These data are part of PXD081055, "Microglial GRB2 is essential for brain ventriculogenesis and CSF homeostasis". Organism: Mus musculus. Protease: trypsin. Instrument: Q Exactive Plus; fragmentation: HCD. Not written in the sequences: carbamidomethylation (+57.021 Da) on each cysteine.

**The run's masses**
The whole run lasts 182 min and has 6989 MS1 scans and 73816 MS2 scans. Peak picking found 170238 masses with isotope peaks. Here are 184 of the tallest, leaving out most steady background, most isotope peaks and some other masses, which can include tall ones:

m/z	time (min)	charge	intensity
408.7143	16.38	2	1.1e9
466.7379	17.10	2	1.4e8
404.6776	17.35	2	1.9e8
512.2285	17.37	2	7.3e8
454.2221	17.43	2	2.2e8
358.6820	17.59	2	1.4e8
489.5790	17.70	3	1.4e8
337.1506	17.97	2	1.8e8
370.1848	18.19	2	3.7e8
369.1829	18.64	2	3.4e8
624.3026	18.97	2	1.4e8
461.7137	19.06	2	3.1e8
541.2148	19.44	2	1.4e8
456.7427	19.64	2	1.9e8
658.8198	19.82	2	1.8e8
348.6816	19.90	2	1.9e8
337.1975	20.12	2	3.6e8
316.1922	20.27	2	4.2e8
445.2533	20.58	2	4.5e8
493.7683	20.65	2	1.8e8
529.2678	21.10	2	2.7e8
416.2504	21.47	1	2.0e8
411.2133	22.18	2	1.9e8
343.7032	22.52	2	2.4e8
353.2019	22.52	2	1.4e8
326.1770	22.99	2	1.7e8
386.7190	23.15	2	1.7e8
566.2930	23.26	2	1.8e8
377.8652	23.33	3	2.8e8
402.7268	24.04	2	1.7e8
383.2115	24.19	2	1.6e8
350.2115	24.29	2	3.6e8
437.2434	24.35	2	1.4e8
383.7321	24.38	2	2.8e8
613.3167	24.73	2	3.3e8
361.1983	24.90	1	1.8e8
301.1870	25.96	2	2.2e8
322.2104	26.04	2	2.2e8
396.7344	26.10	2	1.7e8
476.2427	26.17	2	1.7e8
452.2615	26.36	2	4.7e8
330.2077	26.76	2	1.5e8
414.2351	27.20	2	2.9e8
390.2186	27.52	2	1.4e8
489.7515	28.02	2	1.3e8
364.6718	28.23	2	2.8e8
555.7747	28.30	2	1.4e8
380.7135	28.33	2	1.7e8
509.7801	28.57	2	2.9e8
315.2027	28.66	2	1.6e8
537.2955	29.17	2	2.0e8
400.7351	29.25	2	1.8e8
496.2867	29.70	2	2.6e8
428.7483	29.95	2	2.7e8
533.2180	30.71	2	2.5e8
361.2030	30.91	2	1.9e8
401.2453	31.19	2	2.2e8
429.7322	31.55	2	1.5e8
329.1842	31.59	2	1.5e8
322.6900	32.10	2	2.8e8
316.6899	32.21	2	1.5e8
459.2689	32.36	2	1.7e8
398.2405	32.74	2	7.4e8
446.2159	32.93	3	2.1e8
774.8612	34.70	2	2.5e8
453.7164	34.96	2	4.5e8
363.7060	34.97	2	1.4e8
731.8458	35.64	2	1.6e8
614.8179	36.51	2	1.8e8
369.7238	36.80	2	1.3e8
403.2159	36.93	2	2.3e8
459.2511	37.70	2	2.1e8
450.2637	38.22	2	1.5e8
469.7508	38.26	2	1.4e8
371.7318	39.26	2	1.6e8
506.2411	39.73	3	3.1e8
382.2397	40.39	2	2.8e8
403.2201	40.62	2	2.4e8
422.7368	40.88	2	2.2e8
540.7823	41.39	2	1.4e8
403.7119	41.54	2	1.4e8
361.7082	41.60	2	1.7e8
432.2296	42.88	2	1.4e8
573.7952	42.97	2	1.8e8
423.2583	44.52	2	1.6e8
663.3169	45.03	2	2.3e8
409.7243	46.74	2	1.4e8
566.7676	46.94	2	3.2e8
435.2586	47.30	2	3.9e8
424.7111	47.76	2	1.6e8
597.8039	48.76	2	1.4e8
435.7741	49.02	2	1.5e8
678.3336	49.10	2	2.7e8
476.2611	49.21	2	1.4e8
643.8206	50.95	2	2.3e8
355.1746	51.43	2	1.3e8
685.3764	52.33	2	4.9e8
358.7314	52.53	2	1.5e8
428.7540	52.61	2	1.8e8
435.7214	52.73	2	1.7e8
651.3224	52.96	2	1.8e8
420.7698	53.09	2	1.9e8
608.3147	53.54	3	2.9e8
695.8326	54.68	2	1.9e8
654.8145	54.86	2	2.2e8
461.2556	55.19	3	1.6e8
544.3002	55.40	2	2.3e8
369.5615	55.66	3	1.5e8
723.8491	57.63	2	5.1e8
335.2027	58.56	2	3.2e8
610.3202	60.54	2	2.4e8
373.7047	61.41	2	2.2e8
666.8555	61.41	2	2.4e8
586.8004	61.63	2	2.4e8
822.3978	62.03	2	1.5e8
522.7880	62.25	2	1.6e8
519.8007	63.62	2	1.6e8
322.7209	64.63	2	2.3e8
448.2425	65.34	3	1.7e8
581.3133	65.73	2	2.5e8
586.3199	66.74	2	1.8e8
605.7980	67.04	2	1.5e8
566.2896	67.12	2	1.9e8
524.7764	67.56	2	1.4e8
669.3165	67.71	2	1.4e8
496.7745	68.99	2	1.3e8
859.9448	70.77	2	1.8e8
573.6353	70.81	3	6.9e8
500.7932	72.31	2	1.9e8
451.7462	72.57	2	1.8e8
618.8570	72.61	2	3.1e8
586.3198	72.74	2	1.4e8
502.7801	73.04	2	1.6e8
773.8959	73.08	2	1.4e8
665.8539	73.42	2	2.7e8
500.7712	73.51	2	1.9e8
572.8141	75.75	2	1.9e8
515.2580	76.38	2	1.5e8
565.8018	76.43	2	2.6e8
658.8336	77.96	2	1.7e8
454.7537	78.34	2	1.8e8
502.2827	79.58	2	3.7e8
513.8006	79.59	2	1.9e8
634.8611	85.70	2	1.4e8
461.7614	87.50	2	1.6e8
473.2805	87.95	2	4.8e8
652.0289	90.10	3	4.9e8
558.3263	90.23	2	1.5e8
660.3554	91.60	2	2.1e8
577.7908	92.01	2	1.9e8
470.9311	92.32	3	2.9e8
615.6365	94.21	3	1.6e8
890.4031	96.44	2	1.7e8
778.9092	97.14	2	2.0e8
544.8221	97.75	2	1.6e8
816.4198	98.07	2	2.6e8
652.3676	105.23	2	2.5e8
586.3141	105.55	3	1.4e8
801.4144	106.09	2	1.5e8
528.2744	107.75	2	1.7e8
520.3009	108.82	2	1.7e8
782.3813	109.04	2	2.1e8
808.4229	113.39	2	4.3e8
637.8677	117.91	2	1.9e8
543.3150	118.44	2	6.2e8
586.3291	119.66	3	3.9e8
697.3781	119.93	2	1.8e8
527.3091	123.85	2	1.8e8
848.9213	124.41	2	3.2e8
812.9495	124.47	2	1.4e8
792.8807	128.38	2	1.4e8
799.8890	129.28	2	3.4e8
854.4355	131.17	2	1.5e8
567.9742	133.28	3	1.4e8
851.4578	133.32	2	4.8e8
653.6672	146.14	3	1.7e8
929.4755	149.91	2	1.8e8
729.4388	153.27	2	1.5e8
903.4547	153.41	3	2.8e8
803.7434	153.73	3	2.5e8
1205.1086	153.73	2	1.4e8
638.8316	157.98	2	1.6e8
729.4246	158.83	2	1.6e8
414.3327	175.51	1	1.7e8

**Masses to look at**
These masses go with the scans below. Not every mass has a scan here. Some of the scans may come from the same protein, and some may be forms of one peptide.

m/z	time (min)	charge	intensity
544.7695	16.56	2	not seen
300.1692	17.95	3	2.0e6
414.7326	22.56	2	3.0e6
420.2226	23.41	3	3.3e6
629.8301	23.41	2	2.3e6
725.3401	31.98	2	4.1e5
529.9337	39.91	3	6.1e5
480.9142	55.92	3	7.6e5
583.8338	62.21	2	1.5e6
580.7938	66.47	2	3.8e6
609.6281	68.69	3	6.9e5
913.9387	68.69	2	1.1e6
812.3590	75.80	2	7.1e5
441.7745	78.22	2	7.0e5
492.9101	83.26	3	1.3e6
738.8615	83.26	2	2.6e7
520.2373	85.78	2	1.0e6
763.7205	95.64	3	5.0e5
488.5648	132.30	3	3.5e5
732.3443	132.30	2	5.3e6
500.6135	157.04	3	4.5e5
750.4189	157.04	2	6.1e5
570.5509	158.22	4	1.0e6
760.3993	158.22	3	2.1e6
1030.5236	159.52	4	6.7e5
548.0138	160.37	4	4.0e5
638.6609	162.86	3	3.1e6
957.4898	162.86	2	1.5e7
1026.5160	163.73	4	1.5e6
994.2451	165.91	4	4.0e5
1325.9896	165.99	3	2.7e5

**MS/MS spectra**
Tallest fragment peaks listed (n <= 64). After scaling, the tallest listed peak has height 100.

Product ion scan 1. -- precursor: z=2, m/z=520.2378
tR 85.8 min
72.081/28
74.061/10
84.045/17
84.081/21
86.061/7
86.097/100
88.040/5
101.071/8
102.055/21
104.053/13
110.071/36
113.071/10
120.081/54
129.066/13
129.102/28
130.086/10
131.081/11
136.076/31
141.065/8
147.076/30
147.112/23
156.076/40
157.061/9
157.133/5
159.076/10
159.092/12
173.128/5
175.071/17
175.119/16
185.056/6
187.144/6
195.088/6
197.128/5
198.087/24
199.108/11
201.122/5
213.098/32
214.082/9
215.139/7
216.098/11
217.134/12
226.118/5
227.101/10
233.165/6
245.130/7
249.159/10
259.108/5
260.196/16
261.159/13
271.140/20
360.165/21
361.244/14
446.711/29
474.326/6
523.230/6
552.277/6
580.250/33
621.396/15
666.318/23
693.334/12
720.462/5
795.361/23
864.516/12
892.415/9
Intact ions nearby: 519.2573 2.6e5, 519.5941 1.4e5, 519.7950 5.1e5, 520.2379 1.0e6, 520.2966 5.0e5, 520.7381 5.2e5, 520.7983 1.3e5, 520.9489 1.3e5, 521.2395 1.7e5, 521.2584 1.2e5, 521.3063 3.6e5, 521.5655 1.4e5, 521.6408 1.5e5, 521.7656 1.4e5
Matches:
- GTGMIGYFGH	99%
Source protein: Purine-rich element-binding protein gamma (Purg, Q8R4E6)
Marked peaks:
| m/z | ion |
|---|---|
| 74.06 | Imm-T |
| 86.10 | Imm-L/I |
| 104.05 | Imm-M |
| 110.07 | Imm-H |
| 120.08 | Imm-F |
| 131.08 | a2 |
| 136.08 | Imm-Y |
| 141.07 | b2-H2O |
| 156.08 | y1 |
| 159.08 | b2 |
| 195.09 | y2-H2O |
| 198.09 | b3-H2O |
| 213.10 | y2 |
| 216.10 | b3 |
| 217.13 | internal-MI-CO |
| 245.13 | internal-MI |
| 360.17 | y3 |
| 523.23 | y4 |
| 580.25 | y5 |
| 693.33 | y6 |

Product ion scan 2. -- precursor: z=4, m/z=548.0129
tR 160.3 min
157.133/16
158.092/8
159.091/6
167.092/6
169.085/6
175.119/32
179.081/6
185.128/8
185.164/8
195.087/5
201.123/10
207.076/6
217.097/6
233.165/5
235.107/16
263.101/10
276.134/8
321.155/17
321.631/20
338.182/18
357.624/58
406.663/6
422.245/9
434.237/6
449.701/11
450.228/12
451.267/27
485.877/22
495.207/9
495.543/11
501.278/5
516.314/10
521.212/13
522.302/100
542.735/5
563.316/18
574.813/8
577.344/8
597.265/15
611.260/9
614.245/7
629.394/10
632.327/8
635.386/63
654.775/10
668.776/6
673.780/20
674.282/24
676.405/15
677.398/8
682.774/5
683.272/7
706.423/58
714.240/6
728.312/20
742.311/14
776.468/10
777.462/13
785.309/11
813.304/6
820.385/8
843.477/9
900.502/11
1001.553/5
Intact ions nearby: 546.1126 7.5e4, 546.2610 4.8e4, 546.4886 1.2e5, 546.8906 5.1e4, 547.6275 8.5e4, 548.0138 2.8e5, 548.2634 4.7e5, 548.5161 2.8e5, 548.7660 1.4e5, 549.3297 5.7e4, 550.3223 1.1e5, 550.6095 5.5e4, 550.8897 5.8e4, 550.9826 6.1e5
Matches:
- FDLGQDVIDFTGHALALYR, carrying a calcium ion in place of two protons (+37.947 Da) at an undetermined site	90%
Source protein: Rab GDP dissociation inhibitor alpha (Gdi1, P50396)
Marked peaks:
| m/z | ion |
|---|---|
| 157.13 | internal-AL-CO |
| 158.09 | y1-NH3 |
| 167.09 | internal-GH-CO |
| 175.12 | y1 |
| 185.13 | internal-AL |
| 195.09 | internal-GH |
| 235.11 | a2 |
| 263.10 | b2 |
| 321.16 | y2-NH3 |
| 338.18 | y2 |
| 422.25 | y7++ |
| 434.24 | y3-NH3 |
| 451.27 | y3 |
| 501.28 | y9++ |
| 522.30 | y4 |
| 574.81 | y10++ |
| 632.33 | y11++ |
| 635.39 | y5 |
| 706.42 | y6 |
| 714.24 | b6 |
| 742.31 | b13++ |
| 785.31 | a7 |
| 813.30 | b7 |
| 843.48 | y7 |
| 900.50 | y8 |
| 1001.55 | y9 |

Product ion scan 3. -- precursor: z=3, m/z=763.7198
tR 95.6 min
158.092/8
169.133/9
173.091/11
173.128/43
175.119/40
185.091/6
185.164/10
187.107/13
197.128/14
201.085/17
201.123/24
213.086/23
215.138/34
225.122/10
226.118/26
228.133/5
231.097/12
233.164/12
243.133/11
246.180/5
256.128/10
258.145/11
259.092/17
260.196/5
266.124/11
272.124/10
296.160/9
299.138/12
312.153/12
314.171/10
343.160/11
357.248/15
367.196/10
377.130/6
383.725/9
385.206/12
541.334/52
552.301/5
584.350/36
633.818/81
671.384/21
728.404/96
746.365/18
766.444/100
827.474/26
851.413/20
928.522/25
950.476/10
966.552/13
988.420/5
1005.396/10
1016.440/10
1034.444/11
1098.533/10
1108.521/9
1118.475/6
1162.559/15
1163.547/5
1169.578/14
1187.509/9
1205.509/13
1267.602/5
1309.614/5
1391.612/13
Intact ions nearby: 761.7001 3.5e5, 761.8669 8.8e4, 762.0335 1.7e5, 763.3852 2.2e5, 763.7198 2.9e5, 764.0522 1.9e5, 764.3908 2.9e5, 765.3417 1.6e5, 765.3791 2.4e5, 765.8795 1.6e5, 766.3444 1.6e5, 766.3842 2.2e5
Matches:
- EALAAPM[+15.9949]QSGPGSFTVGSPAQLR isolated at M+1	90%
Source protein: Serine/threonine-protein kinase WNK2 (Wnk2, Q3UH66)
Marked peaks:
| m/z | ion |
|---|---|
| 158.09 | y1-NH3 |
| 173.09 | a2 |
| 175.12 | y1 |
| 201.09 | b2 |
| 256.13 | internal-SPA |
| 258.15 | internal-TVG |
| 296.16 | b3-H2O |
| 314.17 | b3 |
| 367.20 | b4-H2O |
| 385.21 | b4 |
| 584.35 | y5 |
| 671.38 | y6 |
| 728.40 | y7 |
| 827.47 | y8 |
| 928.52 | y9 |

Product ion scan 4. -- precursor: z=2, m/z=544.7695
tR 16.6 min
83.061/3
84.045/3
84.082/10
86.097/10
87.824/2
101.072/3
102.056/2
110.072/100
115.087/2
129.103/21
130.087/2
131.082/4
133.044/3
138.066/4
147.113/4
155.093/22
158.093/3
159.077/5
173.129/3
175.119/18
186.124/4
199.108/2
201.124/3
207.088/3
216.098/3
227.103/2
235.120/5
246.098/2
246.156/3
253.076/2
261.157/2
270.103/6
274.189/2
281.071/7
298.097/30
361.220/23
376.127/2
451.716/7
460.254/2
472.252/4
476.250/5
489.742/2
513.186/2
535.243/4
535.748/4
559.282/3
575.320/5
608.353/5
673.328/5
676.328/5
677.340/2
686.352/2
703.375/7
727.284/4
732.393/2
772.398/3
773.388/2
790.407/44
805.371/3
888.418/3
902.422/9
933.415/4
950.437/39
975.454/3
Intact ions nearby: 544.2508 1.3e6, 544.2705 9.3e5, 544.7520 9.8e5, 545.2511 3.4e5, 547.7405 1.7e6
Matches:
- ISSQNSPEAR	90%
Source protein: Transcription elongation factor A protein 1 (Tcea1, P10711)
Marked peaks:
| m/z | ion |
|---|---|
| 84.05 | Imm-E-H2O |
| 86.10 | Imm-L/I |
| 101.07 | Imm-Q |
| 102.06 | Imm-E |
| 158.09 | y1-NH3 |
| 173.13 | a2 |
| 175.12 | y1 |
| 201.12 | b2 |
| 246.16 | y2 |
| 472.25 | y4 |
| 559.28 | y5 |
| 673.33 | y6 |
| 888.42 | y8 |
| 975.45 | y9 |

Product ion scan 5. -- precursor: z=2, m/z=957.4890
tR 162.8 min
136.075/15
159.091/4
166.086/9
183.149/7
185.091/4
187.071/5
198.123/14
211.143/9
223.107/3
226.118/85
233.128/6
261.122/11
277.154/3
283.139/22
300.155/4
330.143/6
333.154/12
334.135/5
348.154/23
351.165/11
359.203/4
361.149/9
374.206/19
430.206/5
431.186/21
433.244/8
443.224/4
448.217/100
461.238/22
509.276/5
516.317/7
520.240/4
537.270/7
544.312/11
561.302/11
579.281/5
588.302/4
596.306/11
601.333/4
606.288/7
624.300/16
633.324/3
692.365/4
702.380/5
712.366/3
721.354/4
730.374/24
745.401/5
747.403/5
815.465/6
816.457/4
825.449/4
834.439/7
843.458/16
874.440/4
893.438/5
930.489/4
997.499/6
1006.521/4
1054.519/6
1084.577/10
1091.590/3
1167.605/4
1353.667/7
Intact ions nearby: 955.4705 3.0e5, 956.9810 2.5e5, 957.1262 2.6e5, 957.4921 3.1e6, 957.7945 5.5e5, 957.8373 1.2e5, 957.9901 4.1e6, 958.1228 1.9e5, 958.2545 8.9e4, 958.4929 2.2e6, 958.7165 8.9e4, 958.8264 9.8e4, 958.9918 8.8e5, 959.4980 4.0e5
Matches:
- SPYLYPLYGLGELPQGF	99%
Source protein: Rab GDP dissociation inhibitor alpha (Gdi1, P50396) (or a close relative)
Marked peaks:
| m/z | ion |
|---|---|
| 136.08 | Imm-Y |
| 166.09 | y1 |
| 183.15 | internal-PL-CO |
| 185.09 | b2 |
| 187.07 | internal-GE |
| 198.12 | internal-PQ-CO |
| 211.14 | internal-PL |
| 223.11 | y2 |
| 226.12 | internal-PQ |
| 233.13 | internal-PY-CO |
| 261.12 | internal-PY |
| 277.15 | internal-YL |
| 283.14 | internal-PQG |
| 300.16 | internal-LGE |
| 330.14 | b3-H2O |
| 333.15 | y3-H2O |
| 334.14 | y3-NH3 |
| 348.15 | b3 |
| 351.17 | y3 |
| 374.21 | internal-PYL |
| 430.21 | y4-H2O |
| 433.24 | a4 |
| 443.22 | b4-H2O |
| 448.22 | y4 |
| 461.24 | b4 |
| 537.27 | internal-PYLY |
| 544.31 | internal-PLYGL |
| 561.30 | y5 |
| 596.31 | a5 |
| 601.33 | internal-PLYGLG |
| 606.29 | b5-H2O |
| 624.30 | b5 |
| 721.35 | b6 |
| 747.40 | internal-PYLYPL |
| 834.44 | b7 |
| 997.50 | b8 |
| 1054.52 | b9 |
| 1167.61 | b10 |
| 1353.67 | b12 |

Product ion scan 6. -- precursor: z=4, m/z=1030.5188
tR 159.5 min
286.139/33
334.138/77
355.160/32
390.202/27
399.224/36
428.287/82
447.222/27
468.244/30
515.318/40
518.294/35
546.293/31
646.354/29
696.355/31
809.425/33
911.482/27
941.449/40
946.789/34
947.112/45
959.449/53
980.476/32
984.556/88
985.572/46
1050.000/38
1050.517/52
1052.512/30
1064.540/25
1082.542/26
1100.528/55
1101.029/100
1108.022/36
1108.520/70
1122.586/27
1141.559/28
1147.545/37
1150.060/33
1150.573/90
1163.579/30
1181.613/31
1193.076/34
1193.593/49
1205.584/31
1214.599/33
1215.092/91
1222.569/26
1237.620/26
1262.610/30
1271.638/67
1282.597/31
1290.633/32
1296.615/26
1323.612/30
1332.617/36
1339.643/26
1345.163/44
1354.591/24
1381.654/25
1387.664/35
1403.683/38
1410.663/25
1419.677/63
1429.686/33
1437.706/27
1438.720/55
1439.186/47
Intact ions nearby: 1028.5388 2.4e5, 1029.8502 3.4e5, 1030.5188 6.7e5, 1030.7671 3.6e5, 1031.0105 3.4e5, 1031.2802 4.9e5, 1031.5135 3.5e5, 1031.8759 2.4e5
Matches:
- LDPQELLSWVVPNNQGIAQEEALHLIDEM[+15.9949]DLNSDKK isolated at M+1	60%
Source protein: Reticulocalbin-2 (Rcn2, Q8BP92), if the peptide is right
Marked peaks:
| m/z | ion |
|---|---|
| 696.36 | b6 |
| 809.43 | b7 |
| 946.79 | y25+++ |
| 1064.54 | b9-H2O |
| 1082.54 | b9 |
| 1108.02 | y19++ |
| 1108.52 | y19++ isotope |
| 1141.56 | y30+++ |
| 1181.61 | b10 |
| 1193.08 | y21++ |
| 1323.61 | y11 |
| 1410.66 | y25-H2O++ |
| 1419.68 | y25++ |

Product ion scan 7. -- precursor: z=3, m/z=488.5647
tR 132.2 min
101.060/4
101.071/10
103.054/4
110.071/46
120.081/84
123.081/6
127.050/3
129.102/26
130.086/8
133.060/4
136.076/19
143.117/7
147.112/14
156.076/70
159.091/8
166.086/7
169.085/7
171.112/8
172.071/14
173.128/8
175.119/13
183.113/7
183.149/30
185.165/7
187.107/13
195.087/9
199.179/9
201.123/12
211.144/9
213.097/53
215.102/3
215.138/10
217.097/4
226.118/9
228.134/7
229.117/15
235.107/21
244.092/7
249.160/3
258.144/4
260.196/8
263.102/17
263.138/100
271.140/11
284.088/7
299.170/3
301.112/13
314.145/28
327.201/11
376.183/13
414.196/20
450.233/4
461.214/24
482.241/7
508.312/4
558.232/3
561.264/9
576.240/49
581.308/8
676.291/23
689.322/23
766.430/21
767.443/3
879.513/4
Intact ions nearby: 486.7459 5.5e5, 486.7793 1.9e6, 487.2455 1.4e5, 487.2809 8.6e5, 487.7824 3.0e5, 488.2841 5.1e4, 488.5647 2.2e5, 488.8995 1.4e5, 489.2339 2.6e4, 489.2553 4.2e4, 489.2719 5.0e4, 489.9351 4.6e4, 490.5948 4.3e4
Matches:
- FDLGQDVIDFTGH	99%
Source protein: Rab GDP dissociation inhibitor alpha (Gdi1, P50396) (or a close relative)
Marked peaks:
| m/z | ion |
|---|---|
| 101.07 | Imm-Q |
| 110.07 | Imm-H |
| 120.08 | Imm-F |
| 143.12 | internal-LG-CO |
| 156.08 | y1 |
| 171.11 | internal-LG |
| 187.11 | internal-DV-CO |
| 195.09 | y2-H2O |
| 201.12 | internal-DL-CO |
| 213.10 | y2 |
| 215.10 | internal-DV |
| 229.12 | internal-DL |
| 235.11 | a2 |
| 244.09 | internal-QD |
| 263.10 | b2 |
| 299.17 | internal-LGQ |
| 301.11 | internal-GQD |
| 314.15 | y3 |
| 376.18 | b3 |
| 414.20 | internal-DLGQ |
| 461.21 | y4 |
| 558.23 | y5-H2O |
| 561.26 | b5 |
| 576.24 | y5 |
| 676.29 | b6 |
| 689.32 | y6 |

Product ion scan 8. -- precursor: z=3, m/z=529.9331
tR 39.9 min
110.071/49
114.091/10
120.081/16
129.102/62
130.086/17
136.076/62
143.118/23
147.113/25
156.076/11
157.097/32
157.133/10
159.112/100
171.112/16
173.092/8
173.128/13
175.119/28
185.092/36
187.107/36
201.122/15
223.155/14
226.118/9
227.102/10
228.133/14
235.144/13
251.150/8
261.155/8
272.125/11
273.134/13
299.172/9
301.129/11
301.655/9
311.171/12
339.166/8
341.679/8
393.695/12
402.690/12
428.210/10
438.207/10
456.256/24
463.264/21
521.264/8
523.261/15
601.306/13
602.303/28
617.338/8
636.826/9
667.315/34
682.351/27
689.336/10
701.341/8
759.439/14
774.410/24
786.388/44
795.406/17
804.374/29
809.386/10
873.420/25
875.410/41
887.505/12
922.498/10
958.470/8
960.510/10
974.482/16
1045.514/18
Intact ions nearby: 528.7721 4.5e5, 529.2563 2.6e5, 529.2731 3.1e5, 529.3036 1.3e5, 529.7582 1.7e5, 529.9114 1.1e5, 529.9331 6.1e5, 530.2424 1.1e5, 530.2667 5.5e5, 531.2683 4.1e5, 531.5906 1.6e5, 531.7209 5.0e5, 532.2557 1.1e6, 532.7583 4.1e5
Matches:
- SVEAGVAVAHGTYGNR	99%
Source protein: D-aminoacyl-tRNA deacylase 2 (Dtd2, Q8BHA3)
Marked peaks:
| m/z | ion |
|---|---|
| 110.07 | Imm-H |
| 136.08 | Imm-Y |
| 159.11 | a2 |
| 175.12 | y1 |
| 187.11 | b2 |
| 228.13 | internal-AGV |
| 299.17 | internal-AGVA |
| 402.69 | y7++ |
| 438.21 | y8++ |
| 523.26 | y10++ |
| 601.31 | y12++ |
| 636.83 | y13++ |
| 667.32 | y6 |
| 701.34 | y14++ |
| 804.37 | y7 |
| 875.41 | y8 |
| 974.48 | y9 |
| 1045.51 | y10 |

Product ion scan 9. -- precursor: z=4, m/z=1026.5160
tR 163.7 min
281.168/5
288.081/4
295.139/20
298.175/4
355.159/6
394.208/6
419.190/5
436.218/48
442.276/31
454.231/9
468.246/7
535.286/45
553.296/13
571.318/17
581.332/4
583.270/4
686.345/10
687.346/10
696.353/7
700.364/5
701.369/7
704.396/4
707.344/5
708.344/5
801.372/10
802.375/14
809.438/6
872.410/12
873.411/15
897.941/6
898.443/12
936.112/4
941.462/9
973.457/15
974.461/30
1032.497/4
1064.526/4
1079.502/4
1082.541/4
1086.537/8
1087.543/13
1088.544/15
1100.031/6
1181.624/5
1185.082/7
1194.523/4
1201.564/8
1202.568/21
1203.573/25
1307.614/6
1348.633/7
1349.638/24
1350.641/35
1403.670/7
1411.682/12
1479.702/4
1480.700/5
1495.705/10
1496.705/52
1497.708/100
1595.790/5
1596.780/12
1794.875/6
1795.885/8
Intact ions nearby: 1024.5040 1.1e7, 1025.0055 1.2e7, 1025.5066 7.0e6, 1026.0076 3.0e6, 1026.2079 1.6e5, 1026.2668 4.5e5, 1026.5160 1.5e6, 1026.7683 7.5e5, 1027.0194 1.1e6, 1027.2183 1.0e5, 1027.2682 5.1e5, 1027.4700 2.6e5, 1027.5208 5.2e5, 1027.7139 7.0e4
Matches:
- LDPQELLSWVVPNNQGIAQEEALHLIDEMDLNSDKK isolated at M+1	85%
Source protein: Reticulocalbin-2 (Rcn2, Q8BP92)
Marked peaks:
| m/z | ion |
|---|---|
| 298.18 | a3 |
| 436.22 | b4-H2O |
| 454.23 | b4 |
| 583.27 | b5 |
| 696.35 | b6 |
| 704.40 | y6 |
| 809.44 | b7 |
| 941.46 | y25+++ |
| 1064.53 | y18++ |
| 1079.50 | y9 |
| 1082.54 | b9 |
| 1100.03 | y19++ |
| 1181.62 | b10 |
| 1185.08 | y21++ |
| 1194.52 | y10 |
| 1307.61 | y11 |
| 1403.67 | y12-NH3 |
| 1411.68 | y25++ |

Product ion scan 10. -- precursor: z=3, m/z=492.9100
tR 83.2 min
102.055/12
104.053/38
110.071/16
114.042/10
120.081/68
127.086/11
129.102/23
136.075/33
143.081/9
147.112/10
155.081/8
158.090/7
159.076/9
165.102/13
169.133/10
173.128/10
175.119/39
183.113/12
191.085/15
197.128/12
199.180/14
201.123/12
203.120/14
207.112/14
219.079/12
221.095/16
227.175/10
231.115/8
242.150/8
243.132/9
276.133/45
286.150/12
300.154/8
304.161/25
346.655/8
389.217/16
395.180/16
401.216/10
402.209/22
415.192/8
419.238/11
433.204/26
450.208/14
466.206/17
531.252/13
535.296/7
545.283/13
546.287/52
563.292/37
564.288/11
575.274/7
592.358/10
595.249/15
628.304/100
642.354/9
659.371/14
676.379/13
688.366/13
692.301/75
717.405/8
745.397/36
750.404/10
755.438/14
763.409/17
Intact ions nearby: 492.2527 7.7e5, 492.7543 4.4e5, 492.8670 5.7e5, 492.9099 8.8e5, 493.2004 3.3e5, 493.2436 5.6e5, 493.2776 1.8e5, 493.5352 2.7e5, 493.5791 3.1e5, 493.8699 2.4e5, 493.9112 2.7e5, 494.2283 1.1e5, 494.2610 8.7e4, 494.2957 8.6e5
Matches:
- FQILEGPPESM[+15.9949]GR	99%
Source protein: Rab GDP dissociation inhibitor alpha (Gdi1, P50396)
Marked peaks:
| m/z | ion |
|---|---|
| 102.06 | Imm-E |
| 104.05 | Imm-M |
| 120.08 | Imm-F |
| 158.09 | y1-NH3 |
| 175.12 | y1 |
| 276.13 | b2 |
| 300.15 | internal-LEG |
| 346.66 | y6++ |
| 389.22 | b3 |
| 395.18 | y7++ |
| 402.21 | y4-CH4SO |
| 466.21 | y4 |
| 531.25 | y5-CH4SO |
| 595.25 | y5 |
| 628.30 | y6-CH4SO |
| 688.37 | b6 |
| 692.30 | y6 |

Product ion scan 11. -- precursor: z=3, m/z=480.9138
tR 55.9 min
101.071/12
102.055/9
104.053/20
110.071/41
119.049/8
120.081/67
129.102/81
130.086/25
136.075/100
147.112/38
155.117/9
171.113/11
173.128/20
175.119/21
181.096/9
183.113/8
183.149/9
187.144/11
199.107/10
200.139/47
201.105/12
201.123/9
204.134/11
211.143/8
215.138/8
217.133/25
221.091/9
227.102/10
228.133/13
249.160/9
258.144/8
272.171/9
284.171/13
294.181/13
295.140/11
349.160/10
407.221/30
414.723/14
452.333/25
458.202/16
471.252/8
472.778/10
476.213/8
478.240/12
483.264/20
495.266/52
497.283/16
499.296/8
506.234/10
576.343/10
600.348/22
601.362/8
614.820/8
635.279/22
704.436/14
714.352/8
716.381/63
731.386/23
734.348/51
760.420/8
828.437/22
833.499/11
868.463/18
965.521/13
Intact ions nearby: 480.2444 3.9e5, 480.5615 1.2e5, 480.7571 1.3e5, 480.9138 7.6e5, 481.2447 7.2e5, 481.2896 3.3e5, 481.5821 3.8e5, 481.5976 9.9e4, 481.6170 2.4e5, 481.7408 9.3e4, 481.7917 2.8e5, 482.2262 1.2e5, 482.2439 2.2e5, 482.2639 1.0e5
Matches:
- YGGPTPPYIPNHK	99%
Source protein: N-terminal EF-hand calcium-binding protein 2 (Necab2, Q91ZP9)
Marked peaks:
| m/z | ion |
|---|---|
| 110.07 | Imm-H |
| 129.10 | y1-H2O |
| 130.09 | y1-NH3 |
| 136.08 | Imm-Y |
| 147.11 | y1 |
| 221.09 | b2 |
| 284.17 | y2 |
| 349.16 | internal-PNH |
| 458.20 | b5-H2O |
| 476.21 | b5 |
| 478.24 | y4-NH3 |
| 483.26 | y8++ |
| 495.27 | y4 |
| 868.46 | y7 |
| 965.52 | y8 |

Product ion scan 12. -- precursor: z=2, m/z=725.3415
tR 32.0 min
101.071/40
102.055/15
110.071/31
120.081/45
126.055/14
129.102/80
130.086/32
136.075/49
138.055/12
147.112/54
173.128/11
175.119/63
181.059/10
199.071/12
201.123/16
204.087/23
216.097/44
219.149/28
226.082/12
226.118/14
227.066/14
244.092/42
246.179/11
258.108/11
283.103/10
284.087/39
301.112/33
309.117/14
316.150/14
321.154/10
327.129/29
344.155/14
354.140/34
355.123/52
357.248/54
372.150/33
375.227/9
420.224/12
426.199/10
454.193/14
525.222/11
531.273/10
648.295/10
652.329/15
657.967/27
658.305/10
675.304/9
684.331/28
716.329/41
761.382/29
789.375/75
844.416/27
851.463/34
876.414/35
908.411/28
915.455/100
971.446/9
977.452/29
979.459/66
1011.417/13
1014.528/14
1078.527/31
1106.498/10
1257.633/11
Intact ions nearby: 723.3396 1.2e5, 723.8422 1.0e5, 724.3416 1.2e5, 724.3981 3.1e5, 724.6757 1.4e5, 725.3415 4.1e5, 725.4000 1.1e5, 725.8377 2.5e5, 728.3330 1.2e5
Matches:
- QDGAVAM[+15.9949]EM[+15.9949]QPLK	99%
Source protein: Calcium-transporting ATPase (Atp2b3, Q0VF55)
Marked peaks:
| m/z | ion |
|---|---|
| 101.07 | a1 |
| 102.06 | Imm-E |
| 129.10 | y1-H2O |
| 130.09 | y1-NH3 |
| 147.11 | y1 |
| 216.10 | a2 |
| 226.08 | b2-H2O |
| 226.12 | internal-QP |
| 227.07 | b2-NH3 |
| 244.09 | b2 |
| 283.10 | b3-H2O |
| 284.09 | b3-NH3 |
| 301.11 | b3 |
| 344.16 | a4 |
| 354.14 | b4-H2O |
| 355.12 | b4-NH3 |
| 357.25 | y3 |
| 372.15 | b4 |
| 454.19 | b5-NH3 |
| 525.22 | b6-NH3 |
| 716.33 | parent-H2O++ |
| 761.38 | y6 |
| 844.42 | y7-CH4SO |
| 908.41 | y7 |
| 915.46 | y8-CH4SO |
| 979.46 | y8 |
| 1014.53 | y9-CH4SO |
| 1078.53 | y9 |

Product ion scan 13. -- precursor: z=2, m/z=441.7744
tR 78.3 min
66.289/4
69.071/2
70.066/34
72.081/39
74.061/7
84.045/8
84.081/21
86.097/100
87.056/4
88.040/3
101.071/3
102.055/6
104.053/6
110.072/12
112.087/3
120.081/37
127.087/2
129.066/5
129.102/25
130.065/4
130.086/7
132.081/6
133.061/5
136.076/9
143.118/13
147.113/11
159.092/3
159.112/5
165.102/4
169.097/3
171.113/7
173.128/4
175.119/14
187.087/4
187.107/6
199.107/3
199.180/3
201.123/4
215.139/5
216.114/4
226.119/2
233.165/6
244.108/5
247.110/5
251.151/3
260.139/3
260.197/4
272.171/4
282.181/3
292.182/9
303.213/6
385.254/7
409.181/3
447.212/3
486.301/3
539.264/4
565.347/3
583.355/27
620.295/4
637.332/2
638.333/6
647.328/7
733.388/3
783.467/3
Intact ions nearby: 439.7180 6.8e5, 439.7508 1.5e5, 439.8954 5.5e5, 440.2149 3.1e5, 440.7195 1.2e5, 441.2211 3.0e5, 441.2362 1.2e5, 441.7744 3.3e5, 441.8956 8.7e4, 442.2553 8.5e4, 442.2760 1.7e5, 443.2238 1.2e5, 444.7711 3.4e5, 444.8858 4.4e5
Matches:
- VSLPTPLR	99%
Source protein: 8-oxo-dGDP phosphatase NUDT18 (Nudt18, Q3U2V3)
Marked peaks:
| m/z | ion |
|---|---|
| 70.07 | Imm-P |
| 72.08 | Imm-V |
| 74.06 | Imm-T |
| 86.10 | Imm-L/I |
| 112.09 | Imm-R-NH3 |
| 159.11 | a2 |
| 169.10 | b2-H2O |
| 171.11 | internal-PT-CO |
| 173.13 | internal-SL-CO |
| 175.12 | y1 |
| 187.11 | b2 |
| 199.11 | internal-PT |
| 201.12 | internal-SL |
| 282.18 | b3-H2O |
| 292.18 | y5++ |
| 385.25 | y3 |
| 486.30 | y4 |
| 565.35 | y5-H2O |
| 583.36 | y5 |
| 783.47 | y7 |

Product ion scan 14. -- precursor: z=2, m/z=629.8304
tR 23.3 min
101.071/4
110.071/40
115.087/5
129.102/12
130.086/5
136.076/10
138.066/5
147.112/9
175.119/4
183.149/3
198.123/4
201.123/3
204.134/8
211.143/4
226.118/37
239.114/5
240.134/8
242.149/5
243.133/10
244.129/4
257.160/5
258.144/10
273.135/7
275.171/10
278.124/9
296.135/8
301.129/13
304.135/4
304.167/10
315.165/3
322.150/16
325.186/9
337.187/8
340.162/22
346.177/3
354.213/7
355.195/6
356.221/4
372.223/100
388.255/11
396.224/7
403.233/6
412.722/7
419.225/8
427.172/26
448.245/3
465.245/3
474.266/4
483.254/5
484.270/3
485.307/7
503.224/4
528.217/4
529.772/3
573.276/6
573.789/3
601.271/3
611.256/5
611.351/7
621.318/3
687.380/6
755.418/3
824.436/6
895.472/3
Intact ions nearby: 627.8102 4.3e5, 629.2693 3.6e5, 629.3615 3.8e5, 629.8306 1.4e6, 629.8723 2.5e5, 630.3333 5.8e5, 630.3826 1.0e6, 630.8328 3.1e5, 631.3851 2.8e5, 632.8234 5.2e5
Matches:
- ISYAHNVAAQGK	95%
Source protein: Rab GDP dissociation inhibitor alpha (Gdi1, P50396)
Marked peaks:
| m/z | ion |
|---|---|
| 101.07 | Imm-Q |
| 110.07 | Imm-H |
| 129.10 | y1-H2O |
| 130.09 | y1-NH3 |
| 136.08 | Imm-Y |
| 147.11 | y1 |
| 201.12 | b2 |
| 204.13 | y2 |
| 242.15 | internal-VAA |
| 315.17 | y3-NH3 |
| 346.18 | b3-H2O |
| 403.23 | y4 |
| 412.72 | y8++ |
| 448.25 | y9++ |
| 474.27 | y5 |
| 529.77 | y10++ |
| 621.32 | parent-NH3++ |
| 687.38 | y7 |
| 824.44 | y8 |
| 895.47 | y9 |

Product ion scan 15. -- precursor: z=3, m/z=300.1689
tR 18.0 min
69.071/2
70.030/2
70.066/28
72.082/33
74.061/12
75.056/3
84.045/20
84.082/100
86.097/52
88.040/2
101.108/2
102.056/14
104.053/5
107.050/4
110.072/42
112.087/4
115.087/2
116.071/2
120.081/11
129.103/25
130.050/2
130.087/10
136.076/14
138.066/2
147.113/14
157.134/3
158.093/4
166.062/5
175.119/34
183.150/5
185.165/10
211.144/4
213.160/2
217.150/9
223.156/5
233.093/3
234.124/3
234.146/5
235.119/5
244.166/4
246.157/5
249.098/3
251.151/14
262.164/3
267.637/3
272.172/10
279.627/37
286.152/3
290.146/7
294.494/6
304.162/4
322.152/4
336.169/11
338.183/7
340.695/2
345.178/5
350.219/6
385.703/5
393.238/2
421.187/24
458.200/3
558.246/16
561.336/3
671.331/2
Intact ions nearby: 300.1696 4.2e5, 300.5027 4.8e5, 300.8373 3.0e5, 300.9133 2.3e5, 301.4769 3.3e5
Matches:
- KVLHMDR	99%
Source protein: Rab GDP dissociation inhibitor alpha (Gdi1, P50396)
Marked peaks:
| m/z | ion |
|---|---|
| 72.08 | Imm-V |
| 84.08 | Imm-K-NH3 |
| 86.10 | Imm-L/I |
| 88.04 | Imm-D |
| 101.11 | a1 |
| 104.05 | Imm-M |
| 110.07 | Imm-H |
| 112.09 | Imm-R-NH3 |
| 158.09 | y1-NH3 |
| 175.12 | y1 |
| 185.17 | internal-VL-CO |
| 211.14 | b2-NH3 |
| 213.16 | internal-VL |
| 223.16 | internal-LH-CO |
| 251.15 | internal-LH |
| 279.63 | y4++ |
| 290.15 | y2 |
| 294.49 | parent-NH3+++ |
| 336.17 | y5++ |
| 350.22 | internal-VLH |
| 385.70 | y6++ |
| 421.19 | y3 |
| 558.25 | y4 |
| 671.33 | y5 |

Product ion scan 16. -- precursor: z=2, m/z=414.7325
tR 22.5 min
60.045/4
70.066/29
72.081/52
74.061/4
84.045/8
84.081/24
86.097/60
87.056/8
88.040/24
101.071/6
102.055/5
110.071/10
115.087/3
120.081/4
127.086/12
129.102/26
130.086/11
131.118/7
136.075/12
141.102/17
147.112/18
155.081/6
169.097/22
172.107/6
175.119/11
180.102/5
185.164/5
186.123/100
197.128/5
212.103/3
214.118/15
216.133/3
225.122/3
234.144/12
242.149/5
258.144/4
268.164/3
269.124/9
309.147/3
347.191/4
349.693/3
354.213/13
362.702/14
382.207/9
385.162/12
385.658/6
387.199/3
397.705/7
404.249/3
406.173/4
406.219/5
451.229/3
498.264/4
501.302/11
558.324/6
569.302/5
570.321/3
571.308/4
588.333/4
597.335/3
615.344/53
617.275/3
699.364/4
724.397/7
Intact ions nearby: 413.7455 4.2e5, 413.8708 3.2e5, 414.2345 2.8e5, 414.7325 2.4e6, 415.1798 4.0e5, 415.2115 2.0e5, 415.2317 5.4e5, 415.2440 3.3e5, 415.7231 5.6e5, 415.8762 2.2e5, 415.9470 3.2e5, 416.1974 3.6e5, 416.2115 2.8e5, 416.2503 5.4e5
Matches:
- NVGGPGLSK	99%
Source protein: Purine-rich element-binding protein gamma (Purg, Q8R4E6)
Marked peaks:
| m/z | ion |
|---|---|
| 60.05 | Imm-S |
| 70.07 | Imm-P |
| 72.08 | Imm-V |
| 84.08 | Imm-K-NH3 |
| 86.10 | Imm-L/I |
| 87.06 | a1 |
| 127.09 | internal-GP-CO |
| 129.10 | y1-H2O |
| 130.09 | y1-NH3 |
| 147.11 | y1 |
| 155.08 | internal-GP |
| 186.12 | a2 |
| 212.10 | internal-GGP |
| 214.12 | b2 |
| 216.13 | y2-H2O |
| 234.14 | y2 |
| 242.15 | y5-H2O++ |
| 258.14 | internal-GLS |
| 268.16 | internal-PGL |
| 269.12 | internal-GGPG |
| 404.25 | y4 |
| 406.22 | parent-NH3++ |
| 501.30 | y5 |
| 558.32 | y6 |
| 597.34 | y7-H2O |
| 615.34 | y7 |

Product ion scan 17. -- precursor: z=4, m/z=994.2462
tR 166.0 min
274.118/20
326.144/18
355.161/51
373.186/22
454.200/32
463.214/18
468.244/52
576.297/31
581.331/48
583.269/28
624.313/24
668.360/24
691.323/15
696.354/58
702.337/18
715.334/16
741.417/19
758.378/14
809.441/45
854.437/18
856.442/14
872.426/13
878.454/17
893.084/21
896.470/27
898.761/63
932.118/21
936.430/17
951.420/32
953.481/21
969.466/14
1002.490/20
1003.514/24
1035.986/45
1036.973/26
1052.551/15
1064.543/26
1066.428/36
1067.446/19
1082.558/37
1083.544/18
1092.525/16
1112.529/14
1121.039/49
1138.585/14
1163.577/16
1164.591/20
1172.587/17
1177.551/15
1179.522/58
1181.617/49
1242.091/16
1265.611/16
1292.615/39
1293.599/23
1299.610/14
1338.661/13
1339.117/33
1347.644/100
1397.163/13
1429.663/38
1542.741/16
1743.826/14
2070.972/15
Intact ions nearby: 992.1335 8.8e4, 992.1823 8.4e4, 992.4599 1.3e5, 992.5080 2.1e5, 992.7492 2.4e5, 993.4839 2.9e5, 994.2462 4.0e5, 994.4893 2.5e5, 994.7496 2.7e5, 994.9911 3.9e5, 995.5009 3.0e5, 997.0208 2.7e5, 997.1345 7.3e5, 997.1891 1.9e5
Matches:
- LDPQELLSWVVPNNQGIAQEEALHLIDEMDLNSDK	99%
Source protein: Reticulocalbin-2 (Rcn2, Q8BP92)
Marked peaks:
| m/z | ion |
|---|---|
| 274.12 | internal-SW |
| 326.14 | internal-PNN |
| 355.16 | internal-PQE |
| 373.19 | internal-SWV |
| 463.21 | y4 |
| 468.24 | internal-PQEL |
| 576.30 | y5 |
| 581.33 | internal-PQELL |
| 583.27 | b5 |
| 624.31 | internal-PNNQGI |
| 668.36 | a6 |
| 691.32 | y6 |
| 696.35 | b6 |
| 715.33 | y12++ |
| 809.44 | b7 |
| 878.45 | b8-H2O |
| 896.47 | b8 |
| 898.76 | y24+++ |
| 936.43 | y16++ |
| 951.42 | y8 |
| 1035.99 | y18++ |
| 1064.54 | b9-H2O |
| 1066.43 | y9 |
| 1082.56 | b9 |
| 1092.53 | y19++ |
| 1112.53 | y20-NH3++ |
| 1121.04 | y20++ |
| 1164.59 | b10-NH3 |
| 1179.52 | y10 |
| 1181.62 | b10 |
| 1242.09 | y22++ |
| 1292.62 | y11 |
| 1339.12 | y24-NH3++ |
| 1347.64 | y24++ |
| 1397.16 | y25++ |
| 1429.66 | y12 |
| 1542.74 | y13 |
| 2070.97 | y18 |

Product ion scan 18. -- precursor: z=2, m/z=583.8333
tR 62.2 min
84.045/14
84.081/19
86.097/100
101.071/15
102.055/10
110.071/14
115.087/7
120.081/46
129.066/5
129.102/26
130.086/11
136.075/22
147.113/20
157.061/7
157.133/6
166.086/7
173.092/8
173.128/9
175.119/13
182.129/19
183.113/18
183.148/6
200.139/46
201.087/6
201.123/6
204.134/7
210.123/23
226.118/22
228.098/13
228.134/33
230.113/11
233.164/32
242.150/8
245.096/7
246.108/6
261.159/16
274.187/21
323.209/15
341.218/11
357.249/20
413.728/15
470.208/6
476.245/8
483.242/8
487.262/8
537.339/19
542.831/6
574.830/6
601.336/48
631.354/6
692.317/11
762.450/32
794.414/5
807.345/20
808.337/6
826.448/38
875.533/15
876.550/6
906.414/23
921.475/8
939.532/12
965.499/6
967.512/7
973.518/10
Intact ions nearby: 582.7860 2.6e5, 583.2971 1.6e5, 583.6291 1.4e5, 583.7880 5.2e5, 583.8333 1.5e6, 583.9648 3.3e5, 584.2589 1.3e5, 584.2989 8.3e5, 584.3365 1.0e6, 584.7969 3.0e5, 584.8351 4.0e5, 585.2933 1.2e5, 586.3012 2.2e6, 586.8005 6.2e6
Matches:
- QVLPQPM[+15.9949]PIK	99%
Source protein: Rabphilin-3A (Rph3a, P47708)
Marked peaks:
| m/z | ion |
|---|---|
| 84.05 | Imm-Q-NH3 |
| 84.08 | Imm-K-NH3 |
| 86.10 | Imm-L/I |
| 101.07 | a1 |
| 129.10 | y1-H2O |
| 130.09 | y1-NH3 |
| 147.11 | y1 |
| 200.14 | a2 |
| 210.12 | b2-H2O |
| 226.12 | internal-PQ |
| 228.13 | b2 |
| 245.10 | internal-PM[+15.9949] |
| 323.21 | b3-H2O |
| 341.22 | b3 |
| 357.25 | y3 |
| 413.73 | y7++ |
| 470.21 | internal-PQPM[+15.9949] |
| 487.26 | y4-NH3 |
| 537.34 | y5-CH4SO |
| 574.83 | parent-H2O++ |
| 601.34 | y5 |
| 762.45 | y7-CH4SO |
| 826.45 | y7 |
| 875.53 | y8-CH4SO |
| 939.53 | y8 |

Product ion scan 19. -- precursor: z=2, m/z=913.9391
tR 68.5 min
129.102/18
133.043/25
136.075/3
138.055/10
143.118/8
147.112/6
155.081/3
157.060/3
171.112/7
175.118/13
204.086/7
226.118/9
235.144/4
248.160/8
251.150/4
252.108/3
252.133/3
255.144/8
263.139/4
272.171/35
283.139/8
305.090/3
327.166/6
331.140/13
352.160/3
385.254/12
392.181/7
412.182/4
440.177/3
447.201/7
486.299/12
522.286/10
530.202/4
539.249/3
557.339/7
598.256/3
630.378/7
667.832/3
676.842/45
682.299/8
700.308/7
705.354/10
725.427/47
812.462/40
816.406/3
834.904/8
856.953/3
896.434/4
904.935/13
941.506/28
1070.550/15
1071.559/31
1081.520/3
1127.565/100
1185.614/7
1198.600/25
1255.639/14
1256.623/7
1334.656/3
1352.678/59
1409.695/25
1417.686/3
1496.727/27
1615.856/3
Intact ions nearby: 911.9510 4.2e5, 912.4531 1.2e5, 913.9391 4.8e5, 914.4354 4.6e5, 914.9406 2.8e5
Matches:
- GLCSGPGAGEESPAATLPR	99%
Source protein: Membrane-associated progesterone receptor component 2 (Pgrmc2, Q80UU9)
Marked peaks:
| m/z | ion |
|---|---|
| 133.04 | Imm-C(cam) |
| 143.12 | a2 |
| 155.08 | internal-GP |
| 171.11 | b2 |
| 175.12 | y1 |
| 226.12 | internal-PGA |
| 255.14 | y2-NH3 |
| 272.17 | y2 |
| 283.14 | internal-GPGA |
| 305.09 | internal-CSG |
| 327.17 | internal-SPAA |
| 331.14 | b3 |
| 385.25 | y3 |
| 412.18 | internal-PGAGE |
| 486.30 | y4 |
| 557.34 | y5 |
| 667.83 | y14-H2O++ |
| 676.84 | y14++ |
| 682.30 | b8-H2O |
| 700.31 | b8 |
| 705.35 | y15++ |
| 725.43 | y7 |
| 812.46 | y8 |
| 904.94 | parent-H2O++ |
| 941.51 | y9 |
| 1070.55 | y10 |
| 1127.57 | y11 |
| 1198.60 | y12 |
| 1334.66 | y14-H2O |
| 1352.68 | y14 |
| 1409.70 | y15 |
| 1496.73 | y16 |

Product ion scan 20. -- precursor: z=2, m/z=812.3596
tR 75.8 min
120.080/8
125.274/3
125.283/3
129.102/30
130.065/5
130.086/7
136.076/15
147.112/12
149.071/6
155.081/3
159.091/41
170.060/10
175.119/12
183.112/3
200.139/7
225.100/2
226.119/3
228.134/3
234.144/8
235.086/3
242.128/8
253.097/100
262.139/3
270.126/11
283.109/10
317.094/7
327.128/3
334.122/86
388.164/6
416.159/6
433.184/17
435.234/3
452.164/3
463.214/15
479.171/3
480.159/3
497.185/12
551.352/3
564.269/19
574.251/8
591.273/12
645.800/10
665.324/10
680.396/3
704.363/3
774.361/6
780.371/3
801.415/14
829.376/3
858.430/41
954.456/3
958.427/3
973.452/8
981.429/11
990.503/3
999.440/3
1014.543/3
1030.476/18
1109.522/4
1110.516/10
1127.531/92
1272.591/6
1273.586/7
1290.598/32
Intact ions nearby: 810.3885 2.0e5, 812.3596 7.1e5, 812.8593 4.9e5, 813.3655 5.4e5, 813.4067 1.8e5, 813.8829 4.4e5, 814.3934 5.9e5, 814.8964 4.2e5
Matches:
- WM[+15.9949]YPGDGPLQSNDK	99%
Source protein: Rabphilin-3A (Rph3a, P47708)
Marked peaks:
| m/z | ion |
|---|---|
| 129.10 | y1-H2O |
| 130.09 | y1-NH3 |
| 136.08 | Imm-Y |
| 147.11 | y1 |
| 155.08 | internal-PG |
| 159.09 | Imm-W |
| 262.14 | y2 |
| 270.13 | b2-CH4SO |
| 327.13 | internal-PGDG |
| 334.12 | b2 |
| 433.18 | b3-CH4SO |
| 463.21 | y4 |
| 479.17 | b3-H2O |
| 497.19 | b3 |
| 564.27 | y11++ |
| 574.25 | y5-NH3 |
| 591.27 | y5 |
| 645.80 | y12++ |
| 801.42 | y7 |
| 858.43 | y8 |
| 973.45 | y9 |
| 1030.48 | y10 |
| 1109.52 | y11-H2O |
| 1127.53 | y11 |
| 1272.59 | y12-H2O |
| 1273.59 | y12-H2O isotope |
| 1290.60 | y12 |

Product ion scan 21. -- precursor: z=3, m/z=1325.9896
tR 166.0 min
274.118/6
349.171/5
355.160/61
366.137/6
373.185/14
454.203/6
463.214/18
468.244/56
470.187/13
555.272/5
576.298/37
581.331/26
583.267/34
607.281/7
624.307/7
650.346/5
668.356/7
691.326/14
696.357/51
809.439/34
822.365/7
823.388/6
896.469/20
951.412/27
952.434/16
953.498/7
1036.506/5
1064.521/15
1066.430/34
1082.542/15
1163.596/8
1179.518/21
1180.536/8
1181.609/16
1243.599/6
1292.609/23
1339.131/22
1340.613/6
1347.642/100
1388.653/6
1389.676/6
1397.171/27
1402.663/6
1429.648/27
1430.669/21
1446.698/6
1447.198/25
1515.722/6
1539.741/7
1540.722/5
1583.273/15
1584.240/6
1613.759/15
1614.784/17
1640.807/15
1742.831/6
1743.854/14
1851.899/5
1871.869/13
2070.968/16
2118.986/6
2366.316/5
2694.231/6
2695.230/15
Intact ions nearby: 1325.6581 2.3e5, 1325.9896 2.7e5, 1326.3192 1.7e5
Matches:
- LDPQELLSWVVPNNQGIAQEEALHLIDEMDLNSDK isolated at M+2	99%
Source protein: Reticulocalbin-2 (Rcn2, Q8BP92)
Marked peaks:
| m/z | ion |
|---|---|
| 274.12 | internal-SW |
| 349.17 | y3 |
| 355.16 | internal-PQE |
| 373.19 | internal-SWV |
| 454.20 | internal-PNNQ |
| 463.21 | y4 |
| 468.24 | internal-PQEL |
| 470.19 | internal-DPQE |
| 576.30 | y5 |
| 581.33 | internal-PQELL |
| 583.27 | b5 |
| 624.31 | internal-PNNQGI |
| 668.36 | a6 |
| 691.33 | y6 |
| 696.36 | b6 |
| 809.44 | b7 |
| 822.37 | y7 |
| 896.47 | b8 |
| 951.41 | y8 |
| 1064.52 | b9-H2O |
| 1066.43 | y9 |
| 1082.54 | b9 |
| 1163.60 | b10-H2O |
| 1179.52 | y10 |
| 1181.61 | b10 |
| 1292.61 | y11 |
| 1339.13 | y24-NH3++ |
| 1347.64 | y24++ |
| 1388.65 | y25-NH3++ |
| 1397.17 | y25++ |
| 1429.65 | y12 |
| 1446.70 | y26++ |
| 1447.20 | y26++ isotope |
| 1539.74 | y27++ |
| 1583.27 | y28++ |
| 1613.76 | y14 |
| 1742.83 | y15 |
| 1871.87 | y16 |
| 2070.97 | y18 |
| 2694.23 | y24 |
| 2695.23 | y24 isotope |

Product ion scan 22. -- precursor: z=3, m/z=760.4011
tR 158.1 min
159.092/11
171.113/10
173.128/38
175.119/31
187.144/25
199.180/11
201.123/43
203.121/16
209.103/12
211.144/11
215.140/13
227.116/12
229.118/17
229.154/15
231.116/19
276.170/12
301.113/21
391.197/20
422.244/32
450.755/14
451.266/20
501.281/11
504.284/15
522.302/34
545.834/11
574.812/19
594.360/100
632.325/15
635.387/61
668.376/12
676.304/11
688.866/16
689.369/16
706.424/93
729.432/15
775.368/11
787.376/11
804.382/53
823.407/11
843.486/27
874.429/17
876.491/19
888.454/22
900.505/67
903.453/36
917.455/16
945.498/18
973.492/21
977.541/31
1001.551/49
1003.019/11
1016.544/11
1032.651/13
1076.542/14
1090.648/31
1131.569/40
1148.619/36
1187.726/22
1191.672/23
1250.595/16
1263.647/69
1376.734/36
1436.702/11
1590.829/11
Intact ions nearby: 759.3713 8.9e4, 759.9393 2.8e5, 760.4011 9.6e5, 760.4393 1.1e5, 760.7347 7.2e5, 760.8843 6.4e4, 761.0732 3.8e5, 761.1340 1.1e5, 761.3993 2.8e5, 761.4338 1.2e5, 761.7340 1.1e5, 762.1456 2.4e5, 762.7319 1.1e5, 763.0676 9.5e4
Compared with scan 2, the neutral mass is about 90.16 Da heavier. Recurring here: scan 2's y6, y7, y7++, y8, y9, y9++, y10++ and y11++. Moved by the same mass, divided by the ion's charge: scan 2's b6 to 804.38 (b7 here), b7 to 903.45 (b8 here), b13++ to 787.38 (b14++ here).
Matches:
- KFDLGQDVIDFTGHALALYR	99%
Source protein: Rab GDP dissociation inhibitor alpha (Gdi1, P50396)
Marked peaks:
| m/z | ion |
|---|---|
| 171.11 | internal-LG |
| 175.12 | y1 |
| 201.12 | internal-DL-CO |
| 209.10 | internal-HA |
| 229.12 | internal-DL |
| 276.17 | b2 |
| 301.11 | internal-GQD |
| 391.20 | b3 |
| 422.24 | y7++ |
| 450.76 | y8++ |
| 451.27 | y3 |
| 501.28 | y9++ |
| 504.28 | b4 |
| 522.30 | y4 |
| 574.81 | y10++ |
| 632.33 | y11++ |
| 635.39 | y5 |
| 688.87 | y12++ |
| 689.37 | b6 |
| 706.42 | y6 |
| 787.38 | b14++ |
| 804.38 | b7 |
| 843.49 | y7 |
| 888.45 | y16++ |
| 900.51 | y8 |
| 903.45 | b8 |
| 1001.55 | y9 |
| 1016.54 | b9 |
| 1131.57 | b10 |
| 1148.62 | y10 |
| 1263.65 | y11 |
| 1376.73 | y12 |
| 1436.70 | b13 |
| 1590.83 | y14 |

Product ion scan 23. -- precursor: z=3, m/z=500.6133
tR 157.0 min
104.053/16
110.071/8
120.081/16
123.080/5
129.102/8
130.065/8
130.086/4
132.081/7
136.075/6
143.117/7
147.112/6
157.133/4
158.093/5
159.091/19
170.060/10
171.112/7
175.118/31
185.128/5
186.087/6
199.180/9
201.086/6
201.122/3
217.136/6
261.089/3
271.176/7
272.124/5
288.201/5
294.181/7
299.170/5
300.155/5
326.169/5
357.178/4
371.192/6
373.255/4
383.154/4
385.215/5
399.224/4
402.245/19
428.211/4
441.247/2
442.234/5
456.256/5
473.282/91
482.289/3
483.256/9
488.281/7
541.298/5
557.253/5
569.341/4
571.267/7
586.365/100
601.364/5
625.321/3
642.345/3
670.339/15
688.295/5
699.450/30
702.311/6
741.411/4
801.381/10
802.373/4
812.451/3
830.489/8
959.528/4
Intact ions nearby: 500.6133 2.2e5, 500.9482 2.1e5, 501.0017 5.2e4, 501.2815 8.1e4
Matches:
- VGIEAAEMLLANLR	99%
Source protein: RNA 3'-terminal phosphate cyclase (RtcA, Q9D7H3)
Marked peaks:
| m/z | ion |
|---|---|
| 104.05 | Imm-M |
| 129.10 | a2 |
| 143.12 | internal-GI-CO |
| 157.13 | internal-LA-CO |
| 158.09 | y1-NH3 |
| 171.11 | internal-GI |
| 175.12 | y1 |
| 185.13 | internal-LA |
| 186.09 | internal-AN |
| 201.09 | internal-EA |
| 261.09 | internal-EM |
| 271.18 | y2-NH3 |
| 272.12 | internal-EAA |
| 288.20 | y2 |
| 299.17 | internal-LAN |
| 300.16 | internal-GIE |
| 371.19 | internal-GIEA |
| 385.22 | y3-NH3 |
| 399.22 | b4 |
| 402.25 | y3 |
| 456.26 | y4-NH3 |
| 473.28 | y4 |
| 541.30 | b6 |
| 569.34 | y5-NH3 |
| 586.37 | y5 |
| 642.35 | a7 |
| 670.34 | b7 |
| 699.45 | y6 |
| 801.38 | b8 |
| 830.49 | y7 |
| 959.53 | y8 |

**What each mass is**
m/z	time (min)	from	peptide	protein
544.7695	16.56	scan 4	ISSQNSPEAR	Tcea1
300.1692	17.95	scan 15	KVLHMDR	Gdi1
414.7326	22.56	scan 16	NVGGPGLSK	Purg
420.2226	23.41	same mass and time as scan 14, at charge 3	ISYAHNVAAQGK	Gdi1
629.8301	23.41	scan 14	ISYAHNVAAQGK	Gdi1
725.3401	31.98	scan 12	QDGAVAM[+15.9949]EM[+15.9949]QPLK	Atp2b3
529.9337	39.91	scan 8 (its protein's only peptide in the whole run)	SVEAGVAVAHGTYGNR	Dtd2 (rests on one peptide)
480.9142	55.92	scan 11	YGGPTPPYIPNHK	Necab2
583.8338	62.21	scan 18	QVLPQPM[+15.9949]PIK	Rph3a
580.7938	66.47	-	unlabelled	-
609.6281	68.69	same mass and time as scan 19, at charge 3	GLCSGPGAGEESPAATLPR	Pgrmc2
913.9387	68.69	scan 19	GLCSGPGAGEESPAATLPR	Pgrmc2
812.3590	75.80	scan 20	WM[+15.9949]YPGDGPLQSNDK	Rph3a
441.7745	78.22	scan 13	VSLPTPLR	Nudt18
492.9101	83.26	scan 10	FQILEGPPESM[+15.9949]GR	Gdi1
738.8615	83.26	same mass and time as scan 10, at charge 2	FQILEGPPESM[+15.9949]GR	Gdi1
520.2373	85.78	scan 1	GTGMIGYFGH	Purg
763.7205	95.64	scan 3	EALAAPM[+15.9949]QSGPGSFTVGSPAQLR isolated at M+1	Wnk2
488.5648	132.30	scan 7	FDLGQDVIDFTGH	Gdi1 (or a close relative)
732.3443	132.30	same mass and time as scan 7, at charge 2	FDLGQDVIDFTGH	Gdi1 (or a close relative)
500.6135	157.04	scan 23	VGIEAAEMLLANLR	RtcA
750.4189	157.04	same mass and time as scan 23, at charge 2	VGIEAAEMLLANLR	RtcA
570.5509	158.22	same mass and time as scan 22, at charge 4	KFDLGQDVIDFTGHALALYR	Gdi1
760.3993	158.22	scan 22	KFDLGQDVIDFTGHALALYR	Gdi1
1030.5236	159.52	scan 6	LDPQELLSWVVPNNQGIAQEEALHLIDEM[+15.9949]DLNSDKK isolated at M+1 (uncertain)	Rcn2, if the peptide is right
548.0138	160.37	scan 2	FDLGQDVIDFTGHALALYR with a calcium ion in place of two protons (+37.947 Da); the site is not settled	Gdi1
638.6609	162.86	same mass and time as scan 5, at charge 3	SPYLYPLYGLGELPQGF	Gdi1 (or a close relative)
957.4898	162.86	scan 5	SPYLYPLYGLGELPQGF	Gdi1 (or a close relative)
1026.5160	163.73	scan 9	LDPQELLSWVVPNNQGIAQEEALHLIDEMDLNSDKK isolated at M+1	Rcn2
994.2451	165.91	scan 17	LDPQELLSWVVPNNQGIAQEEALHLIDEMDLNSDK	Rcn2
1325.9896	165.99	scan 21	LDPQELLSWVVPNNQGIAQEEALHLIDEMDLNSDK isolated at M+2	Rcn2

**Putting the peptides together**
- Scans 1 and 16: 2 peptides of Purine-rich element-binding protein gamma (Purg, Q8R4E6). These scans cover residues 22-30 and 208-217 of its 350 residues.
- Scans 2, 5, 7, 10, 14, 15 and 22: 7 peptides of Rab GDP dissociation inhibitor alpha (Gdi1, P50396). These scans cover residues 29-35, 56-68, 174-193, 222-238 and 337-348 of its 447 residues. 2 of the peptides could also come from a close relative.
- Scans 9, 17 and 21: 2 peptides of Reticulocalbin-2 (Rcn2, Q8BP92). These scans cover residues 250-285 of its 320 residues. Scan 6 may belong here too.
- Scans 18 and 20: 2 peptides of Rabphilin-3A (Rph3a, P47708). These scans cover residues 9-22 and 161-170 of its 681 residues.